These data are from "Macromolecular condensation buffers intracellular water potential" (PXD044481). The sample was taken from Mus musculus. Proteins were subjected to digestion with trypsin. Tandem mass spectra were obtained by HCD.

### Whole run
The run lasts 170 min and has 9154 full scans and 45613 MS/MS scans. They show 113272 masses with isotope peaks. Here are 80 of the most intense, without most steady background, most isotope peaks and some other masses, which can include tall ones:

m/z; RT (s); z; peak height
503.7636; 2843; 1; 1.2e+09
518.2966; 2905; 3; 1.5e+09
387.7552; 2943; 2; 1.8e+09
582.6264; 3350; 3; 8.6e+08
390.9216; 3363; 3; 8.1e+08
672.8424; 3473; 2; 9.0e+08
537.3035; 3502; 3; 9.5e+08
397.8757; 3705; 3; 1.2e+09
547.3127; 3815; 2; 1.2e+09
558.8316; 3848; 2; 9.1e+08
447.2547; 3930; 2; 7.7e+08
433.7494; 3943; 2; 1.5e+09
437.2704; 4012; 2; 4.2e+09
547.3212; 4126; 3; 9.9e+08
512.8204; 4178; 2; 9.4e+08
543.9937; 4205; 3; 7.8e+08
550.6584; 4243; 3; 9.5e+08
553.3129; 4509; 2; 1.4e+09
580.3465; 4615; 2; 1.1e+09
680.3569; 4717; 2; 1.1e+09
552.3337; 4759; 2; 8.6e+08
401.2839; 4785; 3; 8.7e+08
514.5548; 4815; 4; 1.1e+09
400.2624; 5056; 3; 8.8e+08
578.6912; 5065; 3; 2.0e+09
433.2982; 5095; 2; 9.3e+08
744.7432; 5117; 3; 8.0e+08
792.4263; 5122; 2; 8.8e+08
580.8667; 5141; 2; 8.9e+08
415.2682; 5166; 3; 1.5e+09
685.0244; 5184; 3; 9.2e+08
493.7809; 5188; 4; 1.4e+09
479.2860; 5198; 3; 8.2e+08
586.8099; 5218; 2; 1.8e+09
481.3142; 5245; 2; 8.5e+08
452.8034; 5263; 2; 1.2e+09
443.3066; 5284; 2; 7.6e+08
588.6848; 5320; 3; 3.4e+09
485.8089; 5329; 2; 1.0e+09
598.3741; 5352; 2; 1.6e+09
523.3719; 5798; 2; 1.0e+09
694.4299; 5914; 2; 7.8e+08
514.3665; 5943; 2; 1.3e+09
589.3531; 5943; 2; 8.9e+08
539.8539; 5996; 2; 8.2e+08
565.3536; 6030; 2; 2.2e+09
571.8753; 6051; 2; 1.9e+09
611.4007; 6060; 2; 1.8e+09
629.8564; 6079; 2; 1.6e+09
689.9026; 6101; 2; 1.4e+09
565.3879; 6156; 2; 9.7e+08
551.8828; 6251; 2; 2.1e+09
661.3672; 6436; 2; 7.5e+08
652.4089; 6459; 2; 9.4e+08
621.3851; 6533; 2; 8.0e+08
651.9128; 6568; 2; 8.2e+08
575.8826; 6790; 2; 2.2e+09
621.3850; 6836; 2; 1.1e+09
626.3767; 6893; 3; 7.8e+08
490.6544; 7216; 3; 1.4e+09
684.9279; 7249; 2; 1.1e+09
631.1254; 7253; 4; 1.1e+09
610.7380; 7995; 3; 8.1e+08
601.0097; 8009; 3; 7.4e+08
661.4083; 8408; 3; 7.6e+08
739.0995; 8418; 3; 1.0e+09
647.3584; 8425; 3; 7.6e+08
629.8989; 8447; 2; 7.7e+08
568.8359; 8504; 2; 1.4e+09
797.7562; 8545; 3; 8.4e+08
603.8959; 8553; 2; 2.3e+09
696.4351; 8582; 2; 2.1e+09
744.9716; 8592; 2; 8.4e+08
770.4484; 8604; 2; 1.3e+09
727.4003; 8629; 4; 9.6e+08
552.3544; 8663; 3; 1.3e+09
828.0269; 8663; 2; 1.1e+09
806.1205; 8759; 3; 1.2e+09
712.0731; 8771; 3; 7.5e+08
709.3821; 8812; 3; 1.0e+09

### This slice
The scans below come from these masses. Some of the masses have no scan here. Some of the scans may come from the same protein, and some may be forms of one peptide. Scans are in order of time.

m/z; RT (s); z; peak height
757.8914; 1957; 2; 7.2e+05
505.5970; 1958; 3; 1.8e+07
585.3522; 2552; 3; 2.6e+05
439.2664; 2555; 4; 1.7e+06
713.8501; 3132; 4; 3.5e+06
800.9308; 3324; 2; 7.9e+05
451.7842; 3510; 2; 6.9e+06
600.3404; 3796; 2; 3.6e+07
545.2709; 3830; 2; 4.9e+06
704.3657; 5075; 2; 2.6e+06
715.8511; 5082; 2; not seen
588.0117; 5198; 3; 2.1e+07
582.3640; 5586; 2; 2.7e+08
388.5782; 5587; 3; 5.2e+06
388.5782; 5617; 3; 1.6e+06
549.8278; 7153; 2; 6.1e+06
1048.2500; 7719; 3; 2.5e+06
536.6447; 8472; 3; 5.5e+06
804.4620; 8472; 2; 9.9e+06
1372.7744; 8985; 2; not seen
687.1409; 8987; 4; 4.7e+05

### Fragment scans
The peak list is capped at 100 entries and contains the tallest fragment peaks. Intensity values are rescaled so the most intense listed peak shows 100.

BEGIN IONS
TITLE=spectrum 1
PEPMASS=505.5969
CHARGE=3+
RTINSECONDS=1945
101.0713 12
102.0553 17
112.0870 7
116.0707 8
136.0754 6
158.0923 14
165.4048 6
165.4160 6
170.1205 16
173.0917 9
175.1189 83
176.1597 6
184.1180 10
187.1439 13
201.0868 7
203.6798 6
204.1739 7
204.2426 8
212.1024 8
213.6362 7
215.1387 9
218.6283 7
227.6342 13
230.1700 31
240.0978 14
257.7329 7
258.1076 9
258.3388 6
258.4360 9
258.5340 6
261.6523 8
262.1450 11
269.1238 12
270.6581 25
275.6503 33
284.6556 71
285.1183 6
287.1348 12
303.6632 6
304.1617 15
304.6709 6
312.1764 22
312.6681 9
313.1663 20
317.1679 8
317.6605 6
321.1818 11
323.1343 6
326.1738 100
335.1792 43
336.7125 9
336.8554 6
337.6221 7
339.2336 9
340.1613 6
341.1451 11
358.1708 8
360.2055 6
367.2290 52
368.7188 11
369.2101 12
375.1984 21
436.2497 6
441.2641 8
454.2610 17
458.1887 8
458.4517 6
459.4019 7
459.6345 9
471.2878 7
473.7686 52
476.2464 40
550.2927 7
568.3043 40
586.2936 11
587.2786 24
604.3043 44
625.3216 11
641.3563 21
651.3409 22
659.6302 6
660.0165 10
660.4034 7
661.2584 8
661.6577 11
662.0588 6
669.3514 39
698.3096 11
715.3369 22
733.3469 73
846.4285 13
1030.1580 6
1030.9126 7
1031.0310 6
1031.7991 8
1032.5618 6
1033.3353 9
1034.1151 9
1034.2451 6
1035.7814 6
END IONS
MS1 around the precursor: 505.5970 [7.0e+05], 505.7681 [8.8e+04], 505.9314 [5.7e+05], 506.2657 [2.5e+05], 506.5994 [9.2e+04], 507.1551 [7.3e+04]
Peptide candidates:
- [TMT6plex]-HSNTLEQTAER (confident)
Source protein: TSC22 domain family protein 2 (Tsc22d2, E9Q7M2)
Identified fragments: y(1) 175.1189; y(2) 304.1617; y(3) 375.1984; y(4) 476.2464; y(5) 604.3043; y(6) 733.3469; y(7) 846.4285; b(1) 367.2290; b(1)++ 184.1180; b(2) 454.2610; b(2)++ 227.6342; b(3) 568.3043; b(3)++ 284.6556; b(4) 669.3514; b(4)++ 335.1792; y(1)-NH3 158.0923; y(2)-NH3 287.1348; y(3)-NH3 358.1708; y(5)-H2O 586.2936; y(5)-NH3 587.2786; y(6)-H2O 715.3369; b(2)-H2O 436.2497; b(2)-H2O++ 218.6283; b(3)-H2O 550.2927; b(3)-H2O++ 275.6503; b(4)-H2O 651.3409; b(4)-H2O++ 326.1738; a(1) 339.2336; a(4) 641.3563; TA internal 173.0917; TL-CO internal 187.1439; AE internal 201.0868; TL internal 215.1387; EQ-H2O internal 240.0978; EQ internal 258.1076; imm Q 101.0713; imm E 102.0553; imm R-NH3 112.0870; cleaved tag 230.1700

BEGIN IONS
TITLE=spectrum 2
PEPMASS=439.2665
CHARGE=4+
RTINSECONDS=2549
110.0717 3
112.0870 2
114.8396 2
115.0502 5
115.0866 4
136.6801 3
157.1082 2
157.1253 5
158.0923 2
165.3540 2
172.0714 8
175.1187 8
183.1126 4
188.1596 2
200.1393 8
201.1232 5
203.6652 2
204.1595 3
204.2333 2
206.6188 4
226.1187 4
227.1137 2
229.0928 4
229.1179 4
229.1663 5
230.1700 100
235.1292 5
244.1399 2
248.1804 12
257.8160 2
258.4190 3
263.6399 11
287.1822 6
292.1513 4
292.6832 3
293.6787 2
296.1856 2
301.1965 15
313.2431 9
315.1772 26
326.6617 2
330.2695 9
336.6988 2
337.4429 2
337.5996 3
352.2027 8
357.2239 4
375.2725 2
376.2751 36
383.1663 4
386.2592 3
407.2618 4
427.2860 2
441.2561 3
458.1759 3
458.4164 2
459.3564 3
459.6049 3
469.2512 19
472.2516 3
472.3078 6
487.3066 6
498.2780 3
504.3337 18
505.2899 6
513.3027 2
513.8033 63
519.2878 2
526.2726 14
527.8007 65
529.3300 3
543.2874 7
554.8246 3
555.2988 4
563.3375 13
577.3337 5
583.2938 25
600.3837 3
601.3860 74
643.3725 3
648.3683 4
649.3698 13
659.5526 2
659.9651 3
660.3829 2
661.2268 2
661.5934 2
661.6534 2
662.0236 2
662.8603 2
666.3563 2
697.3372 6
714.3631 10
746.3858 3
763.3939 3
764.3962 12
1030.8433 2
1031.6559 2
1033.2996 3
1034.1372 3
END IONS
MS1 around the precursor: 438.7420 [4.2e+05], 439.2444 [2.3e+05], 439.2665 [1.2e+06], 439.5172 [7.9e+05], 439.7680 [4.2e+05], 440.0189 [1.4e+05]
Peptide candidates:
- RSAPGGGNK[TMT6plex]VPQK[TMT6plex] (confident)
Source protein: Nucleophosmin (Npm1, Q61937)
Identified fragments: y(1) 376.2751; y(2) 504.3337; y(3) 601.3860; y(3)++ 301.1965; b(2) 244.1399; b(3) 315.1772; b(3)++ 158.0923; b(4)++ 206.6188; b(5) 469.2512; b(5)++ 235.1292; b(6) 526.2726; b(6)++ 263.6399; b(7) 583.2938; b(7)++ 292.1513; b(8) 697.3372; b(9)++ 527.8007; b(9)+++ 352.2027; b(10)++ 577.3337; y(2)-NH3 487.3066; y(3)-NH3++ 292.6832; b(2)-NH3 227.1137; b(9)-NH3++ 519.2878; a(3) 287.1822; a(5) 441.2561; a(6) 498.2780; a(7) 555.2988; GG internal 115.0502; GN internal 172.0714; PQ internal 226.1187; GGN internal 229.0928; PGGGN internal 383.1663; NK[TMT6plex] internal 472.3078; GNK[TMT6plex] internal 529.3300; imm R-NH3 112.0870; cleaved tag 230.1700

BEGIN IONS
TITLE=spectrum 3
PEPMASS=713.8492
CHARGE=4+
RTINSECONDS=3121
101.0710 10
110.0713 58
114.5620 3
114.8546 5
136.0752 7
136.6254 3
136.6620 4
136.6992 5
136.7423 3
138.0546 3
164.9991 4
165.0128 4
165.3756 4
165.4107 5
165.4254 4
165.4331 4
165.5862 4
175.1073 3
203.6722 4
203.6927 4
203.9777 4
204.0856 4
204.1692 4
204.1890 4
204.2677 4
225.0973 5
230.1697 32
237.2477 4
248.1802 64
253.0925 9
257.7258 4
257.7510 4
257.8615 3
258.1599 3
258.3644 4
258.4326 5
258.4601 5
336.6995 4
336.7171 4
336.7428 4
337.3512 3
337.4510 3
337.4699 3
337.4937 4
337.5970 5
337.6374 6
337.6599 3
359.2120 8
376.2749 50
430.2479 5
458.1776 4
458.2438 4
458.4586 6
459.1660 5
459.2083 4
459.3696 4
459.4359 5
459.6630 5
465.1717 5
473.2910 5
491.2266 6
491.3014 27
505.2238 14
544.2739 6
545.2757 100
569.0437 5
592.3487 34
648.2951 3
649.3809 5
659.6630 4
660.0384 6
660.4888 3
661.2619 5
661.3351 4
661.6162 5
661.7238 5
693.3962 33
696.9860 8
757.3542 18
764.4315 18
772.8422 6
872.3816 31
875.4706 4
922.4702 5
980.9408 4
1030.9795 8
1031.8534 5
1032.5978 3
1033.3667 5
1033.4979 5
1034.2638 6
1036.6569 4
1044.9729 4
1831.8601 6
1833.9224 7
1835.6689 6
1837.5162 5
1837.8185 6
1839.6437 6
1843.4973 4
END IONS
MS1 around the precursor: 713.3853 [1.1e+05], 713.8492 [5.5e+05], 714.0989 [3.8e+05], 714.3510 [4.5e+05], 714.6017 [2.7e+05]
Peptide candidates: unassigned

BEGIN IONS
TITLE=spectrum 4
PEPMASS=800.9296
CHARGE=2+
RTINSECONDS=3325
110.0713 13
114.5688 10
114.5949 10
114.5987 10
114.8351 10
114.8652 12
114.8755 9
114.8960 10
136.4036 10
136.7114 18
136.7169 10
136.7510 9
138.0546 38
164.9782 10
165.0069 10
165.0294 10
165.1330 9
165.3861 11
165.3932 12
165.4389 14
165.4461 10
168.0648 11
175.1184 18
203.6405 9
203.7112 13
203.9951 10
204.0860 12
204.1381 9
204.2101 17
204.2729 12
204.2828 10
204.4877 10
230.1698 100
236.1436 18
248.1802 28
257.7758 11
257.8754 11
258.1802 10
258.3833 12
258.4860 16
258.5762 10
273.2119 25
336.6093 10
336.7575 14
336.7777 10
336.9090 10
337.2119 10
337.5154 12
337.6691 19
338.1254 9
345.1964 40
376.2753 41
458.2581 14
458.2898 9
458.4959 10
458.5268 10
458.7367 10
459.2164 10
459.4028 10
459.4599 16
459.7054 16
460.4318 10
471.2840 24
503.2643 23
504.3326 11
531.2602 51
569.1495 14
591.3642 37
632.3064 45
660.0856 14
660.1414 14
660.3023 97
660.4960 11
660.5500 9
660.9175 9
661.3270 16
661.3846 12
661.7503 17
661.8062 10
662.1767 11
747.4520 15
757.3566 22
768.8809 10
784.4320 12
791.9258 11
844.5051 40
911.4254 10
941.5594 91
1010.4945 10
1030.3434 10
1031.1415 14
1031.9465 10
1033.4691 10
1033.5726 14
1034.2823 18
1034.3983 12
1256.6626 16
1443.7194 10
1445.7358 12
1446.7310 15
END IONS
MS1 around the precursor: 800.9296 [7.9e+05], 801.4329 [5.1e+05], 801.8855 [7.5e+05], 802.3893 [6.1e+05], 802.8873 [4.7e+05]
Peptide candidates:
- [TMT6plex]-DGEEPPGVSQK[TMT6plex] (confident)
Source protein: U3 small nucleolar RNA-associated protein 25 homolog (Utp25, Q8BTT6)
Identified fragments: y(1) 376.2753; y(2) 504.3326; y(3) 591.3642; y(5) 747.4520; y(6) 844.5051; y(7) 941.5594; y(7)++ 471.2840; y(10) 1256.6626; b(1) 345.1964; b(3) 531.2602; b(4) 660.3023; b(5) 757.3566; b(7) 911.4254; b(8) 1010.4945; a(3) 503.2643; a(4) 632.3064; prec-H2O++ 791.9258; cleaved tag 230.1698

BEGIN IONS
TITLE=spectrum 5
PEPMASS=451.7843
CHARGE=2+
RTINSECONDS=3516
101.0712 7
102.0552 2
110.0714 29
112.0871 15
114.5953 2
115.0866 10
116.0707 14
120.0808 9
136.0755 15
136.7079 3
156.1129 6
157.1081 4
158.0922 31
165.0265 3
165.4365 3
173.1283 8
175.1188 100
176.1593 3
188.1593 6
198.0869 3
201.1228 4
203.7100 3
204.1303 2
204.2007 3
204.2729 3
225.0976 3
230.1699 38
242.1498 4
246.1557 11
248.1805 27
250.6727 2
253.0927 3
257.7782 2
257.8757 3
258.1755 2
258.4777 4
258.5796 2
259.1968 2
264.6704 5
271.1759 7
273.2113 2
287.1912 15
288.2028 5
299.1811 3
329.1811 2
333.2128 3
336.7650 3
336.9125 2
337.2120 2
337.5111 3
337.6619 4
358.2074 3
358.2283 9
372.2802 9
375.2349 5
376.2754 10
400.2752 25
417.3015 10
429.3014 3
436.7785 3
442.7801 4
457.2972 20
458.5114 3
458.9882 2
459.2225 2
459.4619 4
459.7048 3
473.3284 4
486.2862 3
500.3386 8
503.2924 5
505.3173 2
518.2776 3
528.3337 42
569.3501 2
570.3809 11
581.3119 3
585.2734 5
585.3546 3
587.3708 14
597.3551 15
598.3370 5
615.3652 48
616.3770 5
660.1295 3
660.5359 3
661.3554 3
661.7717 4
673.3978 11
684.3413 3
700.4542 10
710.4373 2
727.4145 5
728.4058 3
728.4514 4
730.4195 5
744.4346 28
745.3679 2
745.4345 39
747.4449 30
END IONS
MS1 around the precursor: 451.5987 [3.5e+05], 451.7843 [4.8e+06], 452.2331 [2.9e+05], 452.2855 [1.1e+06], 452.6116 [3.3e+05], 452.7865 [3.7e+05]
Peptide candidates:
- [TMT6plex]-GLAGSLR (tentative)
Source protein: Lysine-specific demethylase 6B (Kdm6b, Q5NCY0), if the peptide is right
Identified fragments: y(1) 175.1188; y(2) 288.2028; y(3) 375.2349; y(5) 503.2924; y(6) 616.3770; b(1) 287.1912; b(2) 400.2752; b(4) 528.3337; b(5) 615.3652; b(6) 728.4514; y(1)-H2O 157.1081; y(1)-NH3 158.0922; y(2)-NH3 271.1759; y(3)-NH3 358.2074; b(5)-H2O 597.3551; b(6)-H2O 710.4373; a(1) 259.1968; a(2) 372.2802; a(4) 500.3386; a(5) 587.3708; a(6) 700.4542; prec-H2O++ 442.7801; LAG internal 242.1498; LAGS internal 329.1811; imm R-NH3 112.0871; cleaved tag 230.1699

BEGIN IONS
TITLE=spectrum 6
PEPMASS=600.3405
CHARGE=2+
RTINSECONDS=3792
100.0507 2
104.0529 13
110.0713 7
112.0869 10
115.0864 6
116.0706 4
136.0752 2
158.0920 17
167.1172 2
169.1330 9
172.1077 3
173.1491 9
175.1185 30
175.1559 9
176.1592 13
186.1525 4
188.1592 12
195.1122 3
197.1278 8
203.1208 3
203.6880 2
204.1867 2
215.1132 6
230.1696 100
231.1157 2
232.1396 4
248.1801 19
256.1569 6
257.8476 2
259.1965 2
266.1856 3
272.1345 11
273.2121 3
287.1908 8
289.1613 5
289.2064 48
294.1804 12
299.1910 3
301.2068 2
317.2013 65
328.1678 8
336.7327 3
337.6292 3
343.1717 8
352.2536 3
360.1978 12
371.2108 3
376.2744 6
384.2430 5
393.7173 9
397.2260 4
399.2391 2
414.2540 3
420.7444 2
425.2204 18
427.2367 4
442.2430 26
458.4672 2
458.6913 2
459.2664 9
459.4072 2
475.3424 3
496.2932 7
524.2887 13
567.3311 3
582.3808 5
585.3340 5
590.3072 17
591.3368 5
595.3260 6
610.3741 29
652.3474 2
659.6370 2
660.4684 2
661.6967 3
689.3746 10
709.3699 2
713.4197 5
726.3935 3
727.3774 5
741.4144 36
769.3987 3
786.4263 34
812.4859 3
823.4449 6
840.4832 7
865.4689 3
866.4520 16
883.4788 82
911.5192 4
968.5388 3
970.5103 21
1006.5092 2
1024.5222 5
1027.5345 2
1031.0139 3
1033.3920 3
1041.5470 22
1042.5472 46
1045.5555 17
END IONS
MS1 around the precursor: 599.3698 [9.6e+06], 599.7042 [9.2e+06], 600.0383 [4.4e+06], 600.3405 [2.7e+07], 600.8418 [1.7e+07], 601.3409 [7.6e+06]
Peptide candidates:
- [TMT6plex]-SPPVMVAGGR (confident)
Source protein: Flotillin-1 (Flot1, O08917)
Identified fragments: y(1) 175.1185; y(2) 232.1396; y(3) 289.1613; y(4) 360.1978; y(5) 459.2664; y(6) 590.3072; y(7) 689.3746; y(8) 786.4263; y(8)++ 393.7173; y(9) 883.4788; y(9)++ 442.2430; b(1) 317.2013; b(2) 414.2540; b(4) 610.3741; b(5) 741.4144; b(6) 840.4832; b(7) 911.5192; b(8) 968.5388; y(1)-NH3 158.0920; y(2)-NH3 215.1132; y(3)-NH3 272.1345; y(4)-NH3 343.1717; y(8)-NH3 769.3987; y(9)-NH3 866.4520; a(1) 289.2064; a(4) 582.3808; a(5) 713.4197; a(6) 812.4859; prec-H2O++ 591.3368; PP-CO internal 167.1172; PV-CO internal 169.1330; PP internal 195.1122; PV internal 197.1278; VM-CO internal 203.1208; VM internal 231.1157; PPV internal 294.1804; PVM internal 328.1678; PPVM internal 425.2204; PVMV internal 427.2367; PPVMV internal 524.2887; PPVMVA internal 595.3260; imm M 104.0529; imm R-NH3 112.0869; cleaved tag 230.1696

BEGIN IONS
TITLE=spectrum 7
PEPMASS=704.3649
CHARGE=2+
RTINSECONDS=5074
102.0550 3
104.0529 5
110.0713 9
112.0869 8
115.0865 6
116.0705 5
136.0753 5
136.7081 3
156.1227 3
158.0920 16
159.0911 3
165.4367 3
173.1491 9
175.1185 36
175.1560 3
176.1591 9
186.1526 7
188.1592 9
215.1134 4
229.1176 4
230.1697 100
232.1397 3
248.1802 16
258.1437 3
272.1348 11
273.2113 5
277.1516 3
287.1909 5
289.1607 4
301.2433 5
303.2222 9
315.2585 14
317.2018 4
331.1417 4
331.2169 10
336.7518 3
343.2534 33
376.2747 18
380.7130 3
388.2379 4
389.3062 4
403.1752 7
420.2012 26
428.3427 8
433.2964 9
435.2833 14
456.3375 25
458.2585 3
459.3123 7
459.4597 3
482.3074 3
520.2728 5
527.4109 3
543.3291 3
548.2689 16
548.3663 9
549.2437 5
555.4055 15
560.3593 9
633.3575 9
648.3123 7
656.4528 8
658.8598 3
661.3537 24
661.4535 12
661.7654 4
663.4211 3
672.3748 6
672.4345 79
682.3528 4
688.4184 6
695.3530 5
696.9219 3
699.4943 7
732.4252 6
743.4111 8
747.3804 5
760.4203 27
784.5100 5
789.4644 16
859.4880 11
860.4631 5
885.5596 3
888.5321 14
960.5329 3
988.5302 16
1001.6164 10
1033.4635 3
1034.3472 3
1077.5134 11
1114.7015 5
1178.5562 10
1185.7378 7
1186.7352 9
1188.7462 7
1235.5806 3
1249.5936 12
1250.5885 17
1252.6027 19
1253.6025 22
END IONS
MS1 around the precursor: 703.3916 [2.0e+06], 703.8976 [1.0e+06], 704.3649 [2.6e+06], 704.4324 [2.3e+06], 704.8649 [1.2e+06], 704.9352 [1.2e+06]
Peptide candidates:
- [TMT6plex]-TGC[Carbamidomethyl]LVVEMGGR (confident)
Source protein: Large ribosomal subunit protein uL16m (Mrpl16, Q99N93)
Identified fragments: y(1) 175.1185; y(2) 232.1397; y(3) 289.1607; y(4) 420.2012; y(5) 549.2437; y(6) 648.3123; y(7) 747.3804; y(8) 860.4631; y(10) 1077.5134; b(1) 331.2169; b(2) 388.2379; b(3) 548.2689; b(4) 661.3537; b(5) 760.4203; b(6) 859.4880; b(7) 988.5302; y(1)-NH3 158.0920; y(2)-NH3 215.1134; y(3)-NH3 272.1348; y(4)-NH3 403.1752; a(1) 303.2222; a(3) 520.2728; a(4) 633.3575; a(5) 732.4252; a(7) 960.5329; GC[Carbamidomethyl]L internal 331.1417; imm E 102.0550; imm M 104.0529; imm R-NH3 112.0869; cleaved tag 230.1697

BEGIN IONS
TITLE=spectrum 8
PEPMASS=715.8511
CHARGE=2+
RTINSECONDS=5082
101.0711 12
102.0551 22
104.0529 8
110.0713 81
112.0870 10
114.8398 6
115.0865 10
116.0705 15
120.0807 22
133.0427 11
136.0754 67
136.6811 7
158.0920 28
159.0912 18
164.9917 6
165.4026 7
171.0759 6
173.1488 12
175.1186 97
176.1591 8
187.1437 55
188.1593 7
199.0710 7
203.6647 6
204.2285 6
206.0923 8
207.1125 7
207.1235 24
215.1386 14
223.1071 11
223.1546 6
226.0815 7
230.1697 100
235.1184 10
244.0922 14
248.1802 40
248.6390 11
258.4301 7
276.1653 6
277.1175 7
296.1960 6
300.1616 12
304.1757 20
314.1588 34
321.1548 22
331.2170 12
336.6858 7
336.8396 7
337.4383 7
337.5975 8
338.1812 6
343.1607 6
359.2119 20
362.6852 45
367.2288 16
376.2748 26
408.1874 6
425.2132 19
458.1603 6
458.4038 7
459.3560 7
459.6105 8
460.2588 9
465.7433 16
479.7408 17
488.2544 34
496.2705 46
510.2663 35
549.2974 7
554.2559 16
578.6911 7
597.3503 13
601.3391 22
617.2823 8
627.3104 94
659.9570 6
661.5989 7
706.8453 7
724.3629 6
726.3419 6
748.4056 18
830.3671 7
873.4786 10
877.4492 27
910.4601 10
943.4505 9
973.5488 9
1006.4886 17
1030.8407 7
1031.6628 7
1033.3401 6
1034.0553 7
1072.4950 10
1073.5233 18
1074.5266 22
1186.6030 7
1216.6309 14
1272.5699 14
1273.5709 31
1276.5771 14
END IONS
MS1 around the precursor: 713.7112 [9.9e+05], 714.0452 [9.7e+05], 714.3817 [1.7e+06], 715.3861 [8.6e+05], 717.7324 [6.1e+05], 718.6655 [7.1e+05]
Peptide candidates:
- [TMT6plex]-EEIFEESYR (confident)
Source protein: E3 ubiquitin-protein ligase SMURF1 (Smurf1, Q9CUN6) (or a close relative)
Identified fragments: y(1) 175.1186; y(2) 338.1812; y(3) 425.2132; y(4) 554.2559; y(6) 830.3671; y(7) 943.4505; y(8) 1072.4950; b(1) 359.2119; b(2) 488.2544; b(3) 601.3391; b(4) 748.4056; b(5) 877.4492; b(6) 1006.4886; y(1)-NH3 158.0920; y(2)-NH3 321.1548; y(3)-NH3 408.1874; a(1) 331.2170; a(2) 460.2588; prec-H2O++ 706.8453; imm E 102.0551; imm R-NH3 112.0870; imm F 120.0807; imm Y 136.0754; cleaved tag 230.1697

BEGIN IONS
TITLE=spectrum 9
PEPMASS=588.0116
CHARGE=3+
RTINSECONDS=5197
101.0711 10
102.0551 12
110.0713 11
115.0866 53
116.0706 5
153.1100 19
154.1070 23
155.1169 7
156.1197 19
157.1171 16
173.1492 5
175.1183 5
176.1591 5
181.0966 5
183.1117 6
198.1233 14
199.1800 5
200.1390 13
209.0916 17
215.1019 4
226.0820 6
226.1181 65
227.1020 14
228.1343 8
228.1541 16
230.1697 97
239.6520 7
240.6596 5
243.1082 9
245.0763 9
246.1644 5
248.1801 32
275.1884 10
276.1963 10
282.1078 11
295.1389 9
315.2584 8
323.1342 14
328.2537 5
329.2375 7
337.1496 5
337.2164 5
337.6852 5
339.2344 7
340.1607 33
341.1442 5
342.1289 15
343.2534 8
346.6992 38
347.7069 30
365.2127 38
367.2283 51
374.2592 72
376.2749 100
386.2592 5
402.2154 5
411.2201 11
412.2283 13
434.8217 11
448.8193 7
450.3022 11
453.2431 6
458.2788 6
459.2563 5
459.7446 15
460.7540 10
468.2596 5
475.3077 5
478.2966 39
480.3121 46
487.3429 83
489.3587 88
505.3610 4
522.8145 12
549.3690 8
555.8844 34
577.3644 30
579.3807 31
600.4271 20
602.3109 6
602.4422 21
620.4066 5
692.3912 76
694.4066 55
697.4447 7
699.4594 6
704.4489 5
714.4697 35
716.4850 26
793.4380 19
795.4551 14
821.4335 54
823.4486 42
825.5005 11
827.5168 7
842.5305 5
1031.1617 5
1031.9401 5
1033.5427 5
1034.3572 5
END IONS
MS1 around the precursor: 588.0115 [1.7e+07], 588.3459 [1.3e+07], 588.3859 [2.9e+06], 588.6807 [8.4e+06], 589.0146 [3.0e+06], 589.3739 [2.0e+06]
Peptide candidates:
- [TMT6plex]-VEPHPQNELLK[TMT6plex] (tentative)
- [TMT6plex]-VEPHPQENLLK[TMT6plex] (doubtful)
Source protein: CDK5 regulatory subunit-associated protein 2 (Cdk5rap2, Q8K389), if the peptide is right
Identified fragments under the best match: y(1) 376.2749; y(2) 489.3587; y(3) 602.4422; b(1) 329.2375; b(2) 458.2788; b(4) 692.3912; b(4)++ 346.6992; b(6)++ 459.2563; y(5)-H2O 827.5168; PQN internal 340.1607; imm Q 101.0711; imm E 102.0551; imm H 110.0713; cleaved tag 230.1697

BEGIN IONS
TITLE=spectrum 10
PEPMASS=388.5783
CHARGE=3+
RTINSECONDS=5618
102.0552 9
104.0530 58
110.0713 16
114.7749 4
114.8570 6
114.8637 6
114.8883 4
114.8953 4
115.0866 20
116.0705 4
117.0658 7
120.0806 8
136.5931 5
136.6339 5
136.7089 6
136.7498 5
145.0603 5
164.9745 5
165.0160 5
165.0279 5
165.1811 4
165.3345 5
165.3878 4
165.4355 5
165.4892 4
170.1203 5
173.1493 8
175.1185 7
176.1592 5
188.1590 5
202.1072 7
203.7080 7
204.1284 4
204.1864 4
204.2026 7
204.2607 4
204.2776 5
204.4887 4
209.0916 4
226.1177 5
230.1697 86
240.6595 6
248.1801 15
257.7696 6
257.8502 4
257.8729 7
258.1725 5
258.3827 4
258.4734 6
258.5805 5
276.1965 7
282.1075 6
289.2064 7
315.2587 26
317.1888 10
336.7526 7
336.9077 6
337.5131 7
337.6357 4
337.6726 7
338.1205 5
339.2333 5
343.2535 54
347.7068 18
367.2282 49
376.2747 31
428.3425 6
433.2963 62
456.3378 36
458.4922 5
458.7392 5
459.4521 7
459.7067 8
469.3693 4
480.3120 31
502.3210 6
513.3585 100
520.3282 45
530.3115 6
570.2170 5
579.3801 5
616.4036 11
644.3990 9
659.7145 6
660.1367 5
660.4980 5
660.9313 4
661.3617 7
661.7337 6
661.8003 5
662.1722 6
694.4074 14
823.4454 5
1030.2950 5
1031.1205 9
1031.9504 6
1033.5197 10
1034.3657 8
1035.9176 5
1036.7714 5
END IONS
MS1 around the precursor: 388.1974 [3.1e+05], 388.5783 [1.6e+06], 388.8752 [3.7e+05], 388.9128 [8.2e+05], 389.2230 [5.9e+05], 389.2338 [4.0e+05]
Peptide candidates:
- [TMT6plex]-LLGMSGK[TMT6plex] (confident)
Source protein: Nucleophosmin (Npm1, Q61937)
Identified fragments: y(1) 376.2747; y(2) 433.2963; y(3) 520.3282; b(1) 343.2535; b(2) 456.3378; b(3) 513.3585; b(4) 644.3990; y(3)-H2O 502.3210; a(1) 315.2587; a(2) 428.3425; a(4) 616.4036; imm M 104.0530; cleaved tag 230.1697

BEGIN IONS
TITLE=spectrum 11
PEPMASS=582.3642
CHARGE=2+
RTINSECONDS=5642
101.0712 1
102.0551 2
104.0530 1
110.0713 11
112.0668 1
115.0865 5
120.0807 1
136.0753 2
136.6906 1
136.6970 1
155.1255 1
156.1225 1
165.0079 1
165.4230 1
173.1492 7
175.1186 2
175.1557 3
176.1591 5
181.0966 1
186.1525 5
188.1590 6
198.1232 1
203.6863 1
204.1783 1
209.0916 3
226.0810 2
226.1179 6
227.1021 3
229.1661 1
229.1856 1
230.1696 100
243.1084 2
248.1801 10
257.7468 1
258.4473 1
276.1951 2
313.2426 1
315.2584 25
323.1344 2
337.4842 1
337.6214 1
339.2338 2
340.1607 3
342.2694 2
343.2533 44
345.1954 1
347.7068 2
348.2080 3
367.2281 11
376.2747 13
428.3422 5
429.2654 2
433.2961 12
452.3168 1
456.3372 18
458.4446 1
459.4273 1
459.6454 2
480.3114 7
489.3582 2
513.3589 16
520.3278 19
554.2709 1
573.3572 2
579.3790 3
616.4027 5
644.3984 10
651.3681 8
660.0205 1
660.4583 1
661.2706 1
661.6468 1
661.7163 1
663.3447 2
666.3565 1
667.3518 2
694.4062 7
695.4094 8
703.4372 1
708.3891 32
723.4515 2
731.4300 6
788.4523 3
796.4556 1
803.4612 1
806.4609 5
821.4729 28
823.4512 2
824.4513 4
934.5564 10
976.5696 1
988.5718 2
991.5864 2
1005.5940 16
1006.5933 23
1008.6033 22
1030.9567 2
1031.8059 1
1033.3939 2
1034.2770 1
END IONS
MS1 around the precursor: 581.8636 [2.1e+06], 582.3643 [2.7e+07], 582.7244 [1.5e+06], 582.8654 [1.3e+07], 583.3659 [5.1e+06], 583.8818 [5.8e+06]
The same neutral mass as scan 10, at another charge and at about the same time. The peaks in common include that scan's b(1), b(2), b(3), b(4), y(1), y(2) and y(3).
Peptide candidates:
- [TMT6plex]-LLGMSGK[TMT6plex] (confident)
Source protein: Nucleophosmin (Npm1, Q61937)
Identified fragments: y(1) 376.2747; y(2) 433.2961; y(3) 520.3278; y(4) 651.3681; y(5) 708.3891; y(6) 821.4729; b(1) 343.2533; b(2) 456.3372; b(3) 513.3589; b(4) 644.3984; b(5) 731.4300; b(6) 788.4523; y(6)-H2O 803.4612; a(1) 315.2584; a(2) 428.3422; a(4) 616.4027; a(5) 703.4372; prec-H2O++ 573.3572; imm M 104.0530; cleaved tag 230.1696

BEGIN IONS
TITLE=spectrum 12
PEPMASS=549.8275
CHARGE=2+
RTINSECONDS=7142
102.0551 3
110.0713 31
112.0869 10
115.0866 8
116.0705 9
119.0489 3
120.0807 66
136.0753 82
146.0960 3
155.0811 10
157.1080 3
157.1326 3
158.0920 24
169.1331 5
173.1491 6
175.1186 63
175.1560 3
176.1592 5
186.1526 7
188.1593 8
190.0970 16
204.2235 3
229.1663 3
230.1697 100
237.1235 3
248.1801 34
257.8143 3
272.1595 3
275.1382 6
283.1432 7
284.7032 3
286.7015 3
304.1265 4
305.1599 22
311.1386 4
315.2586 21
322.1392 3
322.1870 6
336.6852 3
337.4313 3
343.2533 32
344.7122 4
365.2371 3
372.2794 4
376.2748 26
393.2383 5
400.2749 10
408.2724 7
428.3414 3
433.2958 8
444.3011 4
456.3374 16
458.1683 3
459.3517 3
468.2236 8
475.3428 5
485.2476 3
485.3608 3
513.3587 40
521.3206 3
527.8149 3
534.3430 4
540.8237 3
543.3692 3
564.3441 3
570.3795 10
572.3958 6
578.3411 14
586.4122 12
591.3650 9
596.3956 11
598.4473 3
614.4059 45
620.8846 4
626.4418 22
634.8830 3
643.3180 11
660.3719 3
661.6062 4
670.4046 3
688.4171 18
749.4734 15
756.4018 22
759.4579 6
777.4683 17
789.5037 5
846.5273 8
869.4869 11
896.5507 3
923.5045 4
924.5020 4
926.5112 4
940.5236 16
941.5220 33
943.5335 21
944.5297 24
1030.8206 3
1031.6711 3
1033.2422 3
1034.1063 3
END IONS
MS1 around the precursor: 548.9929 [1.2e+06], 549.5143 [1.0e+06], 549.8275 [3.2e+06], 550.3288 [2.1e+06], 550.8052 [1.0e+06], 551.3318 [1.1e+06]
Peptide candidates:
- [TMT6plex]-LLGTYFR (confident)
Source protein: Dedicator of cytokinesis protein 9 (Dock9, Q8BIK4)
Identified fragments: y(1) 175.1186; y(2) 322.1870; y(3) 485.2476; y(5) 643.3180; y(6) 756.4018; b(1) 343.2533; b(2) 456.3374; b(3) 513.3587; b(4) 614.4059; b(5) 777.4683; y(1)-H2O 157.1080; y(1)-NH3 158.0920; y(2)-NH3 305.1599; y(3)-NH3 468.2236; b(4)-H2O 596.3956; b(5)-H2O 759.4579; a(1) 315.2586; a(2) 428.3414; a(3) 485.3608; a(4) 586.4122; a(5) 749.4734; prec-H2O++ 540.8237; LGT internal 272.1595; YF-CO internal 283.1432; GTY-H2O internal 304.1265; YF internal 311.1386; GTY internal 322.1392; imm R-NH3 112.0869; imm F 120.0807; imm Y 136.0753; cleaved tag 230.1697

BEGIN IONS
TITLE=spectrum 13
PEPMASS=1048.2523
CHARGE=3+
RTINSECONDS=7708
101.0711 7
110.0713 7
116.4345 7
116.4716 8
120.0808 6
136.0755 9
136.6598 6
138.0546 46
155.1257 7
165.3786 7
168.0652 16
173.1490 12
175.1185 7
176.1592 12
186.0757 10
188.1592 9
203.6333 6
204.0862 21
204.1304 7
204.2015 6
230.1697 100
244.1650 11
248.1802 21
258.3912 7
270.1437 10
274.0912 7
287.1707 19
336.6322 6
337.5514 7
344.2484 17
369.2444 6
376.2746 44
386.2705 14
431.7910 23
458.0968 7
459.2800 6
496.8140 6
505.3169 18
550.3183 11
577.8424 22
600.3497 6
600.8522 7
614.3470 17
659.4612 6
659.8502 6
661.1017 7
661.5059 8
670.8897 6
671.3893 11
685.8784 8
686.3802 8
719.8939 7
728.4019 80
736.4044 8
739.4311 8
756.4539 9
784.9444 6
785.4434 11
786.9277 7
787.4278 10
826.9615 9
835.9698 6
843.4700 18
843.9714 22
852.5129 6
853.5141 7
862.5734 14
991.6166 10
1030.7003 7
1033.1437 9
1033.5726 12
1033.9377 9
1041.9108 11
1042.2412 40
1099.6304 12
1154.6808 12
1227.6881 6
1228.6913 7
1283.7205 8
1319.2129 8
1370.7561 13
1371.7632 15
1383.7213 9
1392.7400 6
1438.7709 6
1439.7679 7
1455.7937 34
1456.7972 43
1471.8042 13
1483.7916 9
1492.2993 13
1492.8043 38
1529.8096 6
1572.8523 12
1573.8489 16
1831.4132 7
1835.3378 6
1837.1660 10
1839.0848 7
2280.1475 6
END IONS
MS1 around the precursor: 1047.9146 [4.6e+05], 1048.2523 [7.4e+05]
Peptide candidates:
- [TMT6plex]-RIQEITEQLDITTSEYEK[TMT6plex]EK[TMT6plex] picked at isotope +2 (confident)
Source protein: 60 kDa heat shock protein, mitochondrial (Hspd1, P63038)
Identified fragments: y(1) 376.2746; y(2) 505.3169; y(3) 862.5734; y(3)++ 431.7910; y(4) 991.6166; y(5) 1154.6808; y(5)++ 577.8424; y(6) 1283.7205; y(7) 1370.7561; y(7)++ 685.8784; y(8) 1471.8042; y(8)++ 736.4044; y(9) 1572.8523; y(9)++ 786.9277; y(10)++ 843.4700; b(1) 386.2705; b(4) 756.4539; b(7) 1099.6304; b(7)++ 550.3183; b(8) 1227.6881; b(8)++ 614.3470; b(9)++ 670.8897; b(10) 1455.7937; b(10)++ 728.4019; b(11)++ 784.9444; b(4)-NH3 739.4311; b(5)-NH3 852.5129; b(10)-NH3 1438.7709; b(10)-NH3++ 719.8939; b(12)-NH3++ 826.9615; prec-NH3+++ 1041.9108; imm Q 101.0711; imm Y 136.0755; cleaved tag 230.1697; b(9)++ iso1 671.3893; y(7)++ iso1 686.3802; b(11)++ iso1 785.4434; y(9)++ iso1 787.4278; y(10)++ iso1 843.9714; b(5)-NH3 iso1 853.5141; prec-NH3+++ iso1 1042.2412; b(8) iso1 1228.6913; y(7) iso1 1371.7632; b(10)-NH3 iso1 1439.7679; b(10) iso1 1456.7972; y(9) iso1 1573.8489

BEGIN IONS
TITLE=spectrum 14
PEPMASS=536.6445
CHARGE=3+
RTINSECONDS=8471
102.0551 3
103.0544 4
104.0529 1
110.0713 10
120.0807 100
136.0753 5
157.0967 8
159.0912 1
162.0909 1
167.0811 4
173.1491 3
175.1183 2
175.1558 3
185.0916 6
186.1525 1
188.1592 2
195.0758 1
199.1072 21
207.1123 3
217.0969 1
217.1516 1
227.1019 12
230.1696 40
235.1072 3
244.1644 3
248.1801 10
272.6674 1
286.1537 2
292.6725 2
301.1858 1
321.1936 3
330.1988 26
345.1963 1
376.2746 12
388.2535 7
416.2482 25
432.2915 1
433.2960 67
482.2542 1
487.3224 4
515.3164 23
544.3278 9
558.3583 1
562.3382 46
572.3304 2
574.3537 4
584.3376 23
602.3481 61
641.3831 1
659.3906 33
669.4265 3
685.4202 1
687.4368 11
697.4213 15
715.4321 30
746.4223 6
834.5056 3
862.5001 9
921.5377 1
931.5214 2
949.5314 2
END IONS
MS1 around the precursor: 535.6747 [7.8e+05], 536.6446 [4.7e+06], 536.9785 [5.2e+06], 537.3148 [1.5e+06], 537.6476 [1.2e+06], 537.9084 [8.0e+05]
Peptide candidates:
- [TMT6plex]-WVSIFSPEGK[TMT6plex] (confident)
Source protein: Tripartite motif-containing protein 3 (Trim3, Q9R1R2)
Identified fragments: y(1) 376.2746; y(2) 433.2960; y(2)++ 217.1516; y(3) 562.3382; y(4) 659.3906; y(4)++ 330.1988; y(5) 746.4223; b(1) 416.2482; b(2) 515.3164; b(3) 602.3481; b(4) 715.4321; b(5) 862.5001; b(6) 949.5314; y(3)-H2O 544.3278; y(3)-H2O++ 272.6674; y(4)-H2O 641.3831; y(4)-H2O++ 321.1936; b(3)-H2O 584.3376; b(4)-H2O 697.4213; b(6)-H2O 931.5214; a(1) 388.2535; a(2) 487.3224; a(3) 574.3537; a(4) 687.4368; a(5) 834.5056; a(6) 921.5377; SP-CO internal 157.0967; SP-H2O internal 167.0811; SP internal 185.0916; PE-CO internal 199.1072; FS-CO internal 207.1123; FS-H2O internal 217.0969; PE internal 227.1019; FS internal 235.1072; imm E 102.0551; imm F 120.0807; imm W 159.0912; cleaved tag 230.1696

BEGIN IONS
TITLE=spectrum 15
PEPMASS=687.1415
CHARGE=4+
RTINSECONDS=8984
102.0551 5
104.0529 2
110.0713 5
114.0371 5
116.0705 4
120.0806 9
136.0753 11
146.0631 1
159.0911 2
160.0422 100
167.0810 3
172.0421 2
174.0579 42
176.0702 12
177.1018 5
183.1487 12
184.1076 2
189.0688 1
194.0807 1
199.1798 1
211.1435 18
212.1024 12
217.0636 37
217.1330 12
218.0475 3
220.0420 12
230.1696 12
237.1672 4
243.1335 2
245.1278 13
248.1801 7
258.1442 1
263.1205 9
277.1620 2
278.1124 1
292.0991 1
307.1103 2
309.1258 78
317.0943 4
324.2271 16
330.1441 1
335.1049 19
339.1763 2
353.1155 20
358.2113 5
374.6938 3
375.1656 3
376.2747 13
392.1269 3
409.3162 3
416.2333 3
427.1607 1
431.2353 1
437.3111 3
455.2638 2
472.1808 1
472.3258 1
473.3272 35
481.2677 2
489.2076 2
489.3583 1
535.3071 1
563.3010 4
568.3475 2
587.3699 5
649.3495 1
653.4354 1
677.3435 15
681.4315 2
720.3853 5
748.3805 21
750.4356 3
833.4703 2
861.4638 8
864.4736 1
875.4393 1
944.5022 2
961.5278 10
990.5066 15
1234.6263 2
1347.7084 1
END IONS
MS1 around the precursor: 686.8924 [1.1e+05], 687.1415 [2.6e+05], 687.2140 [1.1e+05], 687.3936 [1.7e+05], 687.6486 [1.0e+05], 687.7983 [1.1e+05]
Peptide candidates:
- [TMT6plex]-EGFNALEPFLPILIPNYNPK[TMT6plex] picked at isotope +1 (confident)
Source protein: Small ribosomal subunit protein mS29 (Dap3, Q9ER88)
Identified fragments: y(1) 376.2747; y(2) 473.3272; y(2)++ 237.1672; y(3) 587.3699; y(4) 750.4356; y(5) 864.4736; y(6) 961.5278; y(6)++ 481.2677; b(2) 416.2333; b(3) 563.3010; b(4) 677.3435; b(5) 748.3805; b(6) 861.4638; b(7) 990.5066; b(9) 1234.6263; b(10) 1347.7084; y(6)-NH3 944.5022; a(3) 535.3071; a(4) 649.3495; a(5) 720.3853; a(6) 833.4703; LPI internal 324.2271; PFL internal 358.2113; PNY internal 375.1656; LPIL internal 437.3111; PFLP internal 455.2638; PNYN internal 489.2076; PFLPI internal 568.3475; PFLPIL internal 681.4315; imm E 102.0551; imm F 120.0806; imm Y 136.0753; cleaved tag 230.1696

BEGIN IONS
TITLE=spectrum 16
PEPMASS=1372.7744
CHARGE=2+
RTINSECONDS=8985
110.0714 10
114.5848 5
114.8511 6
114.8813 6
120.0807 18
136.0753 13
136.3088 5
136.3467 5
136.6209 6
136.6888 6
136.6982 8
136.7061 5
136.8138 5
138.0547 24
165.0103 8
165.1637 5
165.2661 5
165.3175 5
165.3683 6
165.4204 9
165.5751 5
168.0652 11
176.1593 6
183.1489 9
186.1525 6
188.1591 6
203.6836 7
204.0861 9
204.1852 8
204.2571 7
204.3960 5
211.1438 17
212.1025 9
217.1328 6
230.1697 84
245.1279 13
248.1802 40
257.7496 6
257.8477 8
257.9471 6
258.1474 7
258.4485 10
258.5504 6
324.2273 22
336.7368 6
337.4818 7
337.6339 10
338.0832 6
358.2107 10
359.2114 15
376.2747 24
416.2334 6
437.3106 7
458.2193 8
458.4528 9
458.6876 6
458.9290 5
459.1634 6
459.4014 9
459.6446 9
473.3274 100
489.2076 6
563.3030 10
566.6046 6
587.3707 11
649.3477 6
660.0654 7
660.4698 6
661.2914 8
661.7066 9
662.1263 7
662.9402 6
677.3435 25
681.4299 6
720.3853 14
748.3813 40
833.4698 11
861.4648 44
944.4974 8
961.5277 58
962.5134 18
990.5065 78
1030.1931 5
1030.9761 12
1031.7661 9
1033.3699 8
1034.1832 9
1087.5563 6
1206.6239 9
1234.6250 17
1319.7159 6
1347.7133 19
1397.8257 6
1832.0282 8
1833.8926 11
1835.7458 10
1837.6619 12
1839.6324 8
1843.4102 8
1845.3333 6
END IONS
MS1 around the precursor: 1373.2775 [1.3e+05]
Peptide candidates:
- [TMT6plex]-EGFNALEPFLPILIPNYNPK[TMT6plex] (confident)
Source protein: Small ribosomal subunit protein mS29 (Dap3, Q9ER88)
Identified fragments: y(1) 376.2747; y(2) 473.3274; y(3) 587.3707; y(6) 961.5277; y(10) 1397.8257; b(1) 359.2114; b(2) 416.2334; b(3) 563.3030; b(4) 677.3435; b(5) 748.3813; b(6) 861.4648; b(7) 990.5065; b(8) 1087.5563; b(9) 1234.6250; b(10) 1347.7133; y(6)-NH3 944.4974; a(4) 649.3477; a(5) 720.3853; a(6) 833.4698; a(7) 962.5134; a(10) 1319.7159; LPI internal 324.2273; PFL internal 358.2107; LPIL internal 437.3106; PNYN internal 489.2076; PFLPIL internal 681.4299; imm F 120.0807; imm Y 136.0753; cleaved tag 230.1697

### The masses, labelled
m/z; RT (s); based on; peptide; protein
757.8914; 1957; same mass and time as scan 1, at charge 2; [TMT6plex]-HSNTLEQTAER; Tsc22d2
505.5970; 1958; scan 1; [TMT6plex]-HSNTLEQTAER; Tsc22d2
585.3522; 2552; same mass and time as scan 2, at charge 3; RSAPGGGNK[TMT6plex]VPQK[TMT6plex]; Npm1
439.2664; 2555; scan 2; RSAPGGGNK[TMT6plex]VPQK[TMT6plex]; Npm1
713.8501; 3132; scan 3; unknown; -
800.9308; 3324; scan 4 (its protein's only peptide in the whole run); [TMT6plex]-DGEEPPGVSQK[TMT6plex]; Utp25 (rests on one peptide)
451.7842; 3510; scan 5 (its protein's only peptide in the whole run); [TMT6plex]-GLAGSLR (only a guess); Kdm6b, if the peptide is right (rests on one peptide)
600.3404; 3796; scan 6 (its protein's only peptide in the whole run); [TMT6plex]-SPPVMVAGGR; Flot1 (rests on one peptide)
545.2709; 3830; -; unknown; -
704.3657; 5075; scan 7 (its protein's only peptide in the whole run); [TMT6plex]-TGC[Carbamidomethyl]LVVEMGGR; Mrpl16 (rests on one peptide)
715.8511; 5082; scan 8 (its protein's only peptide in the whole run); [TMT6plex]-EEIFEESYR; Smurf1 (or a close relative) (rests on one peptide)
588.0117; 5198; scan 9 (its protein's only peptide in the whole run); [TMT6plex]-VEPHPQNELLK[TMT6plex] (uncertain); Cdk5rap2, if the peptide is right (rests on one peptide)
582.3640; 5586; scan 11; [TMT6plex]-LLGMSGK[TMT6plex]; Npm1
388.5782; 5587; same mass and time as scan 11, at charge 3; [TMT6plex]-LLGMSGK[TMT6plex]; Npm1
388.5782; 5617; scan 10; [TMT6plex]-LLGMSGK[TMT6plex]; Npm1
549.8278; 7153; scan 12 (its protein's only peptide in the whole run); [TMT6plex]-LLGTYFR; Dock9 (rests on one peptide)
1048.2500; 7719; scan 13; [TMT6plex]-RIQEITEQLDITTSEYEK[TMT6plex]EK[TMT6plex] picked at isotope +2; Hspd1
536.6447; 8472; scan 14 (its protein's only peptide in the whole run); [TMT6plex]-WVSIFSPEGK[TMT6plex]; Trim3 (rests on one peptide)
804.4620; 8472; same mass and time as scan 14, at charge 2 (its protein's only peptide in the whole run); [TMT6plex]-WVSIFSPEGK[TMT6plex]; Trim3 (rests on one peptide)
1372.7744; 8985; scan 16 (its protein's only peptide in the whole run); [TMT6plex]-EGFNALEPFLPILIPNYNPK[TMT6plex]; Dap3 (rests on one peptide)
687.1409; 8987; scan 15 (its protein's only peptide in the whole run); [TMT6plex]-EGFNALEPFLPILIPNYNPK[TMT6plex] picked at isotope +1; Dap3 (rests on one peptide)

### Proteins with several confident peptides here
- Scans 2, 10 and 11: 2 peptides of Nucleophosmin (Npm1, Q61937). These scans cover residues 135-154 of its 292 residues.